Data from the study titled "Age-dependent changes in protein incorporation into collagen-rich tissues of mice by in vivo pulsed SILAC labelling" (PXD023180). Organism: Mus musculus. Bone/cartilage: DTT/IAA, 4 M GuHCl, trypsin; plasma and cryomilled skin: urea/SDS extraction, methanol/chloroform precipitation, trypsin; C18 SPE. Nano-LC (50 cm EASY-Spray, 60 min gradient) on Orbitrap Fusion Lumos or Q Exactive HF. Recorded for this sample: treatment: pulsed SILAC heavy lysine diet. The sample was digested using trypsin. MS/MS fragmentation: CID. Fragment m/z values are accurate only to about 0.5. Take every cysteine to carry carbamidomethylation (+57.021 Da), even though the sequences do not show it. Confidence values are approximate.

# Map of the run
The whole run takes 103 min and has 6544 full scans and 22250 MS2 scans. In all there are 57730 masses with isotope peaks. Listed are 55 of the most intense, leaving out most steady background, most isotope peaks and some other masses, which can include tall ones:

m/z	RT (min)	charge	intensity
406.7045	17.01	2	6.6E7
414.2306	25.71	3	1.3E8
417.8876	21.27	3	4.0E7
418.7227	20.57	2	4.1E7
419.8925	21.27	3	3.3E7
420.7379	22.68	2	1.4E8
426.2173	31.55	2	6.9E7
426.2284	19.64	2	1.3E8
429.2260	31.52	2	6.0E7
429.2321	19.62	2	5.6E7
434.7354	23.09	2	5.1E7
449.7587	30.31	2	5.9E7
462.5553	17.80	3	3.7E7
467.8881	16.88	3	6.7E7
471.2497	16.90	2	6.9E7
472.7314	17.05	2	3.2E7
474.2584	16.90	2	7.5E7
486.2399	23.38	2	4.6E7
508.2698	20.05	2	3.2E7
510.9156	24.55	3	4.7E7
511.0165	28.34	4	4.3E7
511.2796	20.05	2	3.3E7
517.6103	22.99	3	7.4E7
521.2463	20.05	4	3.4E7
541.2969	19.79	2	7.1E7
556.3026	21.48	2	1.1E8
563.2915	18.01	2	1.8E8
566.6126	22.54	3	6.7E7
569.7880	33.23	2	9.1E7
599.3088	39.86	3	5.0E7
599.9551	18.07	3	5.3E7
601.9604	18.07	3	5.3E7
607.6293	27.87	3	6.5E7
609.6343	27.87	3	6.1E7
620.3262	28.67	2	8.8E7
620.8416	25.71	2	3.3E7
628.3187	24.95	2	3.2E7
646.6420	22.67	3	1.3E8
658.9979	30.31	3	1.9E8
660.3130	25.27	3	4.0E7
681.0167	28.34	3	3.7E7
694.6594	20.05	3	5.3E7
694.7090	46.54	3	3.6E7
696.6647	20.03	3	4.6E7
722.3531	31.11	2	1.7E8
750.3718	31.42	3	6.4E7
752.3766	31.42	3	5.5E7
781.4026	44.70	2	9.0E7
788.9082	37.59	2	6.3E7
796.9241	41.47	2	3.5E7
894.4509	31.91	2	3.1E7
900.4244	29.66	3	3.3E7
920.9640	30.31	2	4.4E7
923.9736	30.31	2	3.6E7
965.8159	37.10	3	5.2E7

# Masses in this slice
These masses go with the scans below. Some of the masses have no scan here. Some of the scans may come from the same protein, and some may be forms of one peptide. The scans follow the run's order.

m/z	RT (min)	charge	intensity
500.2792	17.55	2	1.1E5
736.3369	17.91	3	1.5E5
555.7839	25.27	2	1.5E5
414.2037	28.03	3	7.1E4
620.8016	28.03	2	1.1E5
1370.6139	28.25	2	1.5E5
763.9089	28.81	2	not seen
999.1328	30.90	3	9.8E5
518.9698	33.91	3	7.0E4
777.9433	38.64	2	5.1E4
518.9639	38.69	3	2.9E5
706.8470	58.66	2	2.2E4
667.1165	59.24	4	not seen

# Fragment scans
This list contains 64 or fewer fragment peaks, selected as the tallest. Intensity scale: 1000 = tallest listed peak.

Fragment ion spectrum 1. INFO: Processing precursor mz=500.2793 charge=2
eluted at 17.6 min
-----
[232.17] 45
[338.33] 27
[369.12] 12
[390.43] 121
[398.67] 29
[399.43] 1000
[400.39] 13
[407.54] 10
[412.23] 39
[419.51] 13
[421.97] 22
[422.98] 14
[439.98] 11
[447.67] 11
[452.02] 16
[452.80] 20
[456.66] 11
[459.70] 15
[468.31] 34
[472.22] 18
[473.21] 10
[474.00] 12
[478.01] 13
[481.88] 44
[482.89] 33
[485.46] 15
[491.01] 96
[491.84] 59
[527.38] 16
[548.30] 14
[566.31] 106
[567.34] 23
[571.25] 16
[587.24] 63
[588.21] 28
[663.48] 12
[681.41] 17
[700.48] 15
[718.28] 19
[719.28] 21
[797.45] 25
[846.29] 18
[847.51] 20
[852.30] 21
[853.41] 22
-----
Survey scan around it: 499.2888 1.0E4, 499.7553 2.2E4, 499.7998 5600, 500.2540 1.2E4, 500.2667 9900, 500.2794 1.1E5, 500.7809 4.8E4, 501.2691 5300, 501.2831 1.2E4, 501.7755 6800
ID: SDPK[Label:13C(6)]TGTGPK[Label:13C(6)]
Probability correct: 0.99
Source protein: Procollagen C-endopeptidase enhancer 1 (Pcolce, Q61398)
Labelled peaks: y8²⁺ = 399.43, y8-H2O²⁺ or y4-H2O = 390.43, y6 = 566.31, prec-H2O²⁺ = 491.01, y2-H2O = 232.17, y8 = 797.45, y6 13C = 567.34, b9 = 847.51

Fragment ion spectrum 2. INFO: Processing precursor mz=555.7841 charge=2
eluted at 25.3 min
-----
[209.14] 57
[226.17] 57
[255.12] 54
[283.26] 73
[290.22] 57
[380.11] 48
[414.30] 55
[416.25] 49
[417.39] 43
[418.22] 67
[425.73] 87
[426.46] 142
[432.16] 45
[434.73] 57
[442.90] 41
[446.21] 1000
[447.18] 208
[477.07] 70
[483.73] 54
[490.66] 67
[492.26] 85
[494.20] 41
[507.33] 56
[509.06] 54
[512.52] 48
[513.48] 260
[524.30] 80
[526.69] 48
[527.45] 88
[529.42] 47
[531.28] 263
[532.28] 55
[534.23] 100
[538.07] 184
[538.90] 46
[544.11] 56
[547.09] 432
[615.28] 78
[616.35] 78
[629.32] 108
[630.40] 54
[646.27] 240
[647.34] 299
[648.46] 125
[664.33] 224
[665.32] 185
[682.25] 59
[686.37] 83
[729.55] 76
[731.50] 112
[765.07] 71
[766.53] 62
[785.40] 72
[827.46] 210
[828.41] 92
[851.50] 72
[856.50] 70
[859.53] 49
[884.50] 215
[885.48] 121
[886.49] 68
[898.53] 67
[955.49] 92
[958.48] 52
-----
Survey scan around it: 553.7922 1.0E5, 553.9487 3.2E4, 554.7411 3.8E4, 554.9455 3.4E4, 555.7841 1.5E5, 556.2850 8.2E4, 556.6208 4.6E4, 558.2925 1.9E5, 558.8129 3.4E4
ID: SGDWK[Label:13C(6)]GYTGK[Label:13C(6)]
Probability correct: 0.99
Source protein: Glucose-6-phosphate isomerase (Gpi, P06745)
Labelled peaks: b4 = 446.21, prec-H2O²⁺ = 547.09, y6-H2O = 647.34, y5 = 531.28, b8-NH3 = 884.50, b4 13C = 447.18, y7²⁺ = 426.46, y6-H2O 13C = 648.46, b8-NH3 13C = 885.48, y7 = 851.50, a4 = 418.22, y5 13C = 532.28, b9 = 958.48

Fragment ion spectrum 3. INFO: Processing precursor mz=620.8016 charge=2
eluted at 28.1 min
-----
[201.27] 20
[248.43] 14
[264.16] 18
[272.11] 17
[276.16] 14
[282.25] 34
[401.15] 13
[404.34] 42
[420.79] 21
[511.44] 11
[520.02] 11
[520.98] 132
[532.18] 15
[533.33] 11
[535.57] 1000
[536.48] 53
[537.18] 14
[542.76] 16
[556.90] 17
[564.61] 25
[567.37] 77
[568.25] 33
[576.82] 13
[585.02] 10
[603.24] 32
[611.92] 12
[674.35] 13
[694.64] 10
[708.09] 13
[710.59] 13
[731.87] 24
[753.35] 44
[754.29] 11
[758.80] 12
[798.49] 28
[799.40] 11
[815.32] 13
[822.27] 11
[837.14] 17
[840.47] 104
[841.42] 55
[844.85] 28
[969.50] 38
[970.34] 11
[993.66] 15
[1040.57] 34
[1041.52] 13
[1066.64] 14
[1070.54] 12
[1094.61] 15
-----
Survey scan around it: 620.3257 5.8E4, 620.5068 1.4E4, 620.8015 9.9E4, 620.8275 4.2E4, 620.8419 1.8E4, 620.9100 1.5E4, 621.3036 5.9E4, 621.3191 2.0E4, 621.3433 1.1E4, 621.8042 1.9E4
ID: AEAESWYRTK
Probability correct: 0.99
Source protein: Keratin, type II cuticular Hb1 (Krt81, Q9ERE2) (or a close relative)
Labelled peaks: y8²⁺ = 520.98, y6 = 840.47, y4 = 567.37, y6 13C = 841.42, y5 = 753.35, y3 = 404.34, y7 = 969.50, y8 = 1040.57, y4 13C = 568.25, y6²⁺ = 420.79, b2 = 201.27, y8 13C = 1041.52, y7 13C = 970.34, y5 13C = 754.29

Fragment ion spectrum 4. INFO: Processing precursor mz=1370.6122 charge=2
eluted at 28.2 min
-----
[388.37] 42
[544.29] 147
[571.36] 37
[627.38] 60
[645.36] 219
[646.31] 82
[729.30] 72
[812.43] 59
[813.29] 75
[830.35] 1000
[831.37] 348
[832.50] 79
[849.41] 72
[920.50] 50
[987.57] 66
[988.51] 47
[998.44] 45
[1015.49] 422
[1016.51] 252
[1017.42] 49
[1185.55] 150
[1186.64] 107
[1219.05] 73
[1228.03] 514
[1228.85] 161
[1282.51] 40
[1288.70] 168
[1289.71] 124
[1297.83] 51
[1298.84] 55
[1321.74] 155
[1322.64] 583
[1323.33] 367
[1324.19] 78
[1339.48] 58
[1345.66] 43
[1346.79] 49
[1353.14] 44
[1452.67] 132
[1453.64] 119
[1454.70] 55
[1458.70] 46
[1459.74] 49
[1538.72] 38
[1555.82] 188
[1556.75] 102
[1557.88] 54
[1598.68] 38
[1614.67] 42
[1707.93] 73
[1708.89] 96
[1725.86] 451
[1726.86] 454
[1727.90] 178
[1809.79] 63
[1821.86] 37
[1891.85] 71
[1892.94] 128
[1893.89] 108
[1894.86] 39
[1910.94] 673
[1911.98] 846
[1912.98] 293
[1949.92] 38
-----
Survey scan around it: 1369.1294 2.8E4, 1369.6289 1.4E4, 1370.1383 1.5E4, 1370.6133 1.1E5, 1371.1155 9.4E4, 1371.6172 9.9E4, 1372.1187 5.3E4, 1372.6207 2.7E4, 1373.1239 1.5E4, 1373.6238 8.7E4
ID: GNDGARGSDGQP[Oxidation]GPP[Oxidation]GPP[Oxidation]GTAGFP[Oxidation]GSP[Oxidation]GAK
Probability correct: 0.35
Also possible: none of these - 0.65
Source protein: Collagen alpha-1(III) chain (Col3a1, P08121), if the peptide is right
Labelled peaks: b9 = 830.35, y21 13C = 1911.98, y21 = 1910.94, y27²⁺ = 1228.03, y19 13C = 1726.86, y19 = 1725.86, b11 = 1015.49, b9 13C = 831.37, b11 13C = 1016.51, y7 = 645.36, y17 = 1555.82, y14 = 1288.70, b13 = 1185.55, b16 = 1452.67, y21-H2O = 1892.94, y14 13C = 1289.71, b16 13C = 1453.64, b13 13C = 1186.64, y17 13C = 1556.75, y19-NH3 = 1708.89, y7 13C = 646.31, b9-NH3 = 813.29, y19-H2O = 1707.93, y9 = 849.41, b21 = 1891.85, a11 = 987.57, y7-H2O = 627.38, b9-H2O = 812.43, y10 = 920.50, y16 13C = 1459.74, y16 = 1458.70, b11-NH3 = 998.44, y15 = 1345.66, y4 = 388.37, b14 = 1282.51, y17-NH3 = 1538.72, b6 = 571.36

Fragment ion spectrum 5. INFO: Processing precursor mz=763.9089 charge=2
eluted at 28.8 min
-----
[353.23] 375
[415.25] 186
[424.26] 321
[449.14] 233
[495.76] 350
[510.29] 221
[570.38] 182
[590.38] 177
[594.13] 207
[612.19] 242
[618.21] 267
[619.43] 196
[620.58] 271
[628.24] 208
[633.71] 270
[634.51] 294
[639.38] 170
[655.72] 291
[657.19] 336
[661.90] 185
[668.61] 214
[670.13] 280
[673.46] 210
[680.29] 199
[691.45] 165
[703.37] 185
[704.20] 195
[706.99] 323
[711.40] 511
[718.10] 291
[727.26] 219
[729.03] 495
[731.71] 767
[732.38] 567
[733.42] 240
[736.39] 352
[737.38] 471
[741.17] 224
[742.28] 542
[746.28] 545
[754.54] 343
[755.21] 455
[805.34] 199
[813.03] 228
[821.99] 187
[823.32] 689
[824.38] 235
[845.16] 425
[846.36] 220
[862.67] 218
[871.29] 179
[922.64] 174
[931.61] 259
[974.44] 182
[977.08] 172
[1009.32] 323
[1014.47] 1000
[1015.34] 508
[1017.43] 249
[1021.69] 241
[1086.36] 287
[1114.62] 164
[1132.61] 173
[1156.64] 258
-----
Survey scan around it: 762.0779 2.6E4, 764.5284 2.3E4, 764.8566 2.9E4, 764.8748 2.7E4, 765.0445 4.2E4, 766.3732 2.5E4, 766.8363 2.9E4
ID: ELQAAGK[Label:13C(6)]SPEDLEK[Label:13C(6)]
Probability correct: 0.99
Source protein: Glucose-6-phosphate isomerase (Gpi, P06745)
Labelled peaks: y9 = 1014.47, y7 = 823.32, y9 13C = 1015.34, prec-H2O²⁺ = 755.21, y6 = 736.39, b4-H2O = 424.26, y11 = 1156.64, b10 = 1017.43, y7 13C = 824.38, y4 = 510.29, y7-H2O = 805.34, b7 = 704.20, b6 = 570.38, b11 = 1132.61, y5 = 639.38, b11-H2O = 1114.62

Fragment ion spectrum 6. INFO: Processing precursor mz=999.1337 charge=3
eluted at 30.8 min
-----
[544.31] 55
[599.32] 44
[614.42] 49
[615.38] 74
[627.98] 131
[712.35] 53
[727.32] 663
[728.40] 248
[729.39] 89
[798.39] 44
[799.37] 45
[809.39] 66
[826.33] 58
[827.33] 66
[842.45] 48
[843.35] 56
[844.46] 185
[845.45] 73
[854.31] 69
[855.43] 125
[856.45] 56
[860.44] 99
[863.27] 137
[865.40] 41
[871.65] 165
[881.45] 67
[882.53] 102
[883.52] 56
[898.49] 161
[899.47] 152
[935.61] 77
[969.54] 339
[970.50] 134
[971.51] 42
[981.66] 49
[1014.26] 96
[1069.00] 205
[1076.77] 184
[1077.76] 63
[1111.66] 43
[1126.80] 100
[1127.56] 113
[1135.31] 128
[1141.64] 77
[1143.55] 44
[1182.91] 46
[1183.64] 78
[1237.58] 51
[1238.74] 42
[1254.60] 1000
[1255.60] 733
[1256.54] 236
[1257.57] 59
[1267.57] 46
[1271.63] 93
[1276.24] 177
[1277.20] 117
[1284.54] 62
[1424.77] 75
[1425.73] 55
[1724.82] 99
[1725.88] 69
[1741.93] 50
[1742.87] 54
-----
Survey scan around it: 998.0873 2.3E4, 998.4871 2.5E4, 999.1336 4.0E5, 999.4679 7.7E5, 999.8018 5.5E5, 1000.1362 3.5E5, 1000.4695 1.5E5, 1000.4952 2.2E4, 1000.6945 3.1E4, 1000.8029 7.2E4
ID: not identified

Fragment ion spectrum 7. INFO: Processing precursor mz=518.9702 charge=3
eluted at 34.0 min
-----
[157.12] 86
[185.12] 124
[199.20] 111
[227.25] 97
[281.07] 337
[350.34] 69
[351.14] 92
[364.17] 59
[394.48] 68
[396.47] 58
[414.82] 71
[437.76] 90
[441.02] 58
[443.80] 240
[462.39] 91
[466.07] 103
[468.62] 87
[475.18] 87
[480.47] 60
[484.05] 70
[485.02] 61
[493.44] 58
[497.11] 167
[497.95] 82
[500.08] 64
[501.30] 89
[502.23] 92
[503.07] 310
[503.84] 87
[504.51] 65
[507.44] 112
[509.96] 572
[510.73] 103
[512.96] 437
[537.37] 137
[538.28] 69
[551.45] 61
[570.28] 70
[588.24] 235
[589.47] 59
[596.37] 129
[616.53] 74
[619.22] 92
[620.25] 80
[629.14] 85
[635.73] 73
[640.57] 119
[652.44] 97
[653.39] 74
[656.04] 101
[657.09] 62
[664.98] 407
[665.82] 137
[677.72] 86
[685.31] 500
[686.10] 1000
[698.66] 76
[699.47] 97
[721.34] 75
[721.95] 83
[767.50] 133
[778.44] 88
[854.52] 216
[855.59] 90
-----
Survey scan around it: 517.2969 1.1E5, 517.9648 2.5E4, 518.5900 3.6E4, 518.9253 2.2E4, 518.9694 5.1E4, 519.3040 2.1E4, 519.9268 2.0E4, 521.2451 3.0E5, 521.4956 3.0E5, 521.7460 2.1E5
ID: ILHSHISDTSIVVK[Label:13C(6)]
Probability correct: 0.99
Source protein: Keratin, type II cuticular Hb1 (Krt81, Q9ERE2) (or a close relative)
Labelled peaks: prec-H2O³⁺ = 512.96, y12²⁺ = 664.98, b9²⁺ = 503.07, y8 = 854.52, b10-H2O²⁺ = 537.37, y7 = 767.50, y11²⁺ = 596.37, a2 = 199.20, y12-H2O²⁺ = 656.04, b2 = 227.25, y6 = 652.44, b6²⁺ or y3 = 351.14, y8 13C = 855.59, b13³⁺ = 468.62, y13²⁺ = 721.34, b5-H2O = 570.28, y5 = 551.45, b3 = 364.17

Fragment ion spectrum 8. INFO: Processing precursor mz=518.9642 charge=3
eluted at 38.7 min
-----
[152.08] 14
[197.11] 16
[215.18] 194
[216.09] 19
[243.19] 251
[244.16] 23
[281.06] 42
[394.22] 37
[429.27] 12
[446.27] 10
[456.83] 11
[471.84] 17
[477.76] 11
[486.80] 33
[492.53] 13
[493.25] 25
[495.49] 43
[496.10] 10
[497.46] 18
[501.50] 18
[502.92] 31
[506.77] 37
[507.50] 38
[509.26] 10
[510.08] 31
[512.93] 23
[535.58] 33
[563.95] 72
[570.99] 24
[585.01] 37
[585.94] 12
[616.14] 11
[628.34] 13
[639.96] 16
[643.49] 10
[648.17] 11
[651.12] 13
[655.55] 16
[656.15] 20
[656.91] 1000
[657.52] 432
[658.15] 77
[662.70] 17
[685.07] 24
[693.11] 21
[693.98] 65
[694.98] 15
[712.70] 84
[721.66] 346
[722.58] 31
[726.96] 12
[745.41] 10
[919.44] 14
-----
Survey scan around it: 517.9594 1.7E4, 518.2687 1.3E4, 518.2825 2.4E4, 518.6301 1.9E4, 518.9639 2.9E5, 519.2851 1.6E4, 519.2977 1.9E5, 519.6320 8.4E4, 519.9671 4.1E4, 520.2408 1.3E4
ID: LEGELALADK[Label:13C(6)]DVAAK[Label:13C(6)]
Probability correct: 0.99
Source protein: AHNAK nucleoprotein 2 (Ahnak2, A0A7N9VR94)
Labelled peaks: y13²⁺ = 656.91, y14²⁺ = 721.66, b2 = 243.19, a2 = 215.18, y14-H2O²⁺ = 712.70, y11²⁺ = 563.95, y10²⁺ = 507.50, y4 = 394.22, b14-H2O²⁺ = 693.11

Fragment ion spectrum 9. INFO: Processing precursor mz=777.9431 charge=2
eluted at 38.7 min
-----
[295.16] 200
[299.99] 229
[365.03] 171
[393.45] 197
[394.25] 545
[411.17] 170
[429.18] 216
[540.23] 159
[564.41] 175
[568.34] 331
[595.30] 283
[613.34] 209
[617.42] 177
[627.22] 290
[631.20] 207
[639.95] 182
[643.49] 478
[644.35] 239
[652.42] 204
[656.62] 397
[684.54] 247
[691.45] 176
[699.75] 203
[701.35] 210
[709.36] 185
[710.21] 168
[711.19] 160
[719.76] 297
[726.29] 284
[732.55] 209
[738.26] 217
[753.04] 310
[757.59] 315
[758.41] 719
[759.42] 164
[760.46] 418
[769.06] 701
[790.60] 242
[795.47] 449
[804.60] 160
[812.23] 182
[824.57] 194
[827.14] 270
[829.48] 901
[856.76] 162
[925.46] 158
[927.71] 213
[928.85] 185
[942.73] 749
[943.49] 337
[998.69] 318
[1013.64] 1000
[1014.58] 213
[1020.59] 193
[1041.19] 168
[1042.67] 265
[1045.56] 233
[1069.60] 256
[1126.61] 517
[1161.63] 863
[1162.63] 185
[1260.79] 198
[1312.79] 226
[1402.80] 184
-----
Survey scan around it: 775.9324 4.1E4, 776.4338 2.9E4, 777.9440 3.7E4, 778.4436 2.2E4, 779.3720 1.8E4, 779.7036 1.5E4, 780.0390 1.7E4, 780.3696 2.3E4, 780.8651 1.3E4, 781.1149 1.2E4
ID: LEGELALADK[Label:13C(6)]DVAAK[Label:13C(6)]
Probability correct: 0.99
Source protein: AHNAK nucleoprotein 2 (Ahnak2, A0A7N9VR94)
Labelled peaks: y10 = 1013.64, y8 = 829.48, b11 = 1161.63, y9 = 942.73, y7 = 758.41, prec-H2O²⁺ = 769.06, y4 = 394.25, y11 = 1126.61, y6 = 643.49, b7 = 726.29, b6-H2O = 595.30, y6 13C = 644.35, y13 = 1312.79, b4 = 429.18, y10 13C = 1014.58, b6 = 613.34, y3 = 295.16, b12 = 1260.79, b11 13C = 1162.63, b14 = 1402.80, b4-H2O = 411.17, y7 13C = 759.42

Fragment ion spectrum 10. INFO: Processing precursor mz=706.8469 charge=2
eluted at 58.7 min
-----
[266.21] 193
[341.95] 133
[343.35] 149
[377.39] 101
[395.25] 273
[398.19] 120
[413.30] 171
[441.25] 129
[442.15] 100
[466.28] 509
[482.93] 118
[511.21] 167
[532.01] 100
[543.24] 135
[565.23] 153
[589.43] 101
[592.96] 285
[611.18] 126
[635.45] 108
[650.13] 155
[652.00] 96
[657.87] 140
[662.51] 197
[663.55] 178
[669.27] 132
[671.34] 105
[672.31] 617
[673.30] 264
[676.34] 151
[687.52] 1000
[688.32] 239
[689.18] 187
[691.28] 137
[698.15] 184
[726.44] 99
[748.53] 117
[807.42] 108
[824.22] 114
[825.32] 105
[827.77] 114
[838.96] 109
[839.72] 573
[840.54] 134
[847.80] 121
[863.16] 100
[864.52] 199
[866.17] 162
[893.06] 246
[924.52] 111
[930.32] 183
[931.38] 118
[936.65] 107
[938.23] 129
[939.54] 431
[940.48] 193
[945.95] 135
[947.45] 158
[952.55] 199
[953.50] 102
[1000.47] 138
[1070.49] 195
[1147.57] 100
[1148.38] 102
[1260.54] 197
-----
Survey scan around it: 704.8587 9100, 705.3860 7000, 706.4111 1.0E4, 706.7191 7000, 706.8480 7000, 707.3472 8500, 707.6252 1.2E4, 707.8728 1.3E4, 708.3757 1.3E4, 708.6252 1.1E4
ID: DLNMDCVVAEIK[Label:13C(6)]
Probability correct: 0.99
Source protein: Keratin, type II cuticular Hb1 (Krt81, Q9ERE2) (or a close relative)
Labelled peaks: y4 = 466.28, y8 = 939.54, y10²⁺ = 592.96, y3 = 395.25, b11 = 1260.54, y9 = 1070.49, y2 = 266.21, y8 13C = 940.48, b8-NH3 = 930.32, b8 = 947.45, y5 = 565.23, b9-H2O = 1000.47, b8-NH3 13C = 931.38, y7-NH3 = 807.42, b10 = 1147.57

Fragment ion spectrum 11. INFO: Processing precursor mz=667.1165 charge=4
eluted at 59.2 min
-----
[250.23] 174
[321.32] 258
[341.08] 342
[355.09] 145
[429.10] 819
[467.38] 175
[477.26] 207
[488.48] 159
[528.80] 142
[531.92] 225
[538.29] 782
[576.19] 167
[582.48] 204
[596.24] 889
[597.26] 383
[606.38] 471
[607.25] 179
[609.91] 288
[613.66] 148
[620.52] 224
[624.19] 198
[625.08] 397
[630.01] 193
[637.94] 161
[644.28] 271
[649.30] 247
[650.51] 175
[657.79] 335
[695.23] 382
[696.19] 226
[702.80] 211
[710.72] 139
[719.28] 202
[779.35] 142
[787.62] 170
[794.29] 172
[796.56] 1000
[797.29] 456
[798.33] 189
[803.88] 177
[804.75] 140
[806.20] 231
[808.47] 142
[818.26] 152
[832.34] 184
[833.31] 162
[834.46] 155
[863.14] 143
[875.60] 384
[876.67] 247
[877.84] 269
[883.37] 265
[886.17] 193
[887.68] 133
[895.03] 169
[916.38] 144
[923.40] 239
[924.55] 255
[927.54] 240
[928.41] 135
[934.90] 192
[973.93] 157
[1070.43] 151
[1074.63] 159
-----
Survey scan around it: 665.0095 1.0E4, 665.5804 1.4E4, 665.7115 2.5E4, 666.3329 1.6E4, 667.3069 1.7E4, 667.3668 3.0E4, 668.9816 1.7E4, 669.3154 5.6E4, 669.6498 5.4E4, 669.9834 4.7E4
ID: FK[Label:13C(6)]M[Oxidation]PSFGVSAPGK[Label:13C(6)]PSLEASLEVGAPK[Label:13C(6)]
Probability correct: 0.75
Also possible: FK[Label:13C(6)]MP[Oxidation]SFGVSAPGK[Label:13C(6)]PSLEASLEVGAPK[Label:13C(6)] - 0.25
Positional isomers that this scan does not fully resolve.
Source protein: AHNAK nucleoprotein 2 (Ahnak2, A0A7N9VR94)
Labelled peaks (first sequence): y16²⁺ = 796.56, b3 = 429.10, y6 = 606.38, y18²⁺ = 875.60, y3 = 321.32, y5 = 477.26, y7 or y14²⁺ = 719.28, b17-H2O²⁺ = 886.17, y17²⁺ = 832.34, y6 13C = 607.25, y2 = 250.23, b17²⁺ = 895.03, b10 = 1074.63, b19²⁺ = 973.93

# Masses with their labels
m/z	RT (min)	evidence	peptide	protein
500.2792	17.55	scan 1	SDPK[Label:13C(6)]TGTGPK[Label:13C(6)]	Pcolce
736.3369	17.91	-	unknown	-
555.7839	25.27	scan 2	SGDWK[Label:13C(6)]GYTGK[Label:13C(6)]	Gpi
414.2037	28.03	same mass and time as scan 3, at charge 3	AEAESWYRTK	Krt81 (or a close relative)
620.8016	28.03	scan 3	AEAESWYRTK	Krt81 (or a close relative)
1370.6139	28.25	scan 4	GNDGARGSDGQP[Oxidation]GPP[Oxidation]GPP[Oxidation]GTAGFP[Oxidation]GSP[Oxidation]GAK (only a guess)	Col3a1, if the peptide is right
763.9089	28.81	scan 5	ELQAAGK[Label:13C(6)]SPEDLEK[Label:13C(6)]	Gpi
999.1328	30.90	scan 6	unknown	-
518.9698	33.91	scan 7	ILHSHISDTSIVVK[Label:13C(6)]	Krt81 (or a close relative)
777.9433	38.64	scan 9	LEGELALADK[Label:13C(6)]DVAAK[Label:13C(6)]	Ahnak2
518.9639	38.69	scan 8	LEGELALADK[Label:13C(6)]DVAAK[Label:13C(6)]	Ahnak2
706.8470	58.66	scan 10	DLNMDCVVAEIK[Label:13C(6)]	Krt81 (or a close relative)
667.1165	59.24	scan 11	FK[Label:13C(6)]M[Oxidation]PSFGVSAPGK[Label:13C(6)]PSLEASLEVGAPK[Label:13C(6)] (site uncertain)	Ahnak2

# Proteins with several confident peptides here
- Scans 2 and 5: 2 peptides of Glucose-6-phosphate isomerase (Gpi, P06745). These scans cover residues 138-147 and 448-461 of its 558 residues.
- Scans 3, 7 and 10: 3 peptides of Keratin, type II cuticular Hb1 (Krt81, Q9ERE2). These scans cover residues 249-262, 268-279 and 291-300 of its 481 residues. Each could also come from a close relative.
- Scans 8, 9 and 11: 2 peptides of AHNAK nucleoprotein 2 (Ahnak2, A0A7N9VR94). These scans cover residues 499-524 and 649-663 of its 3501 residues.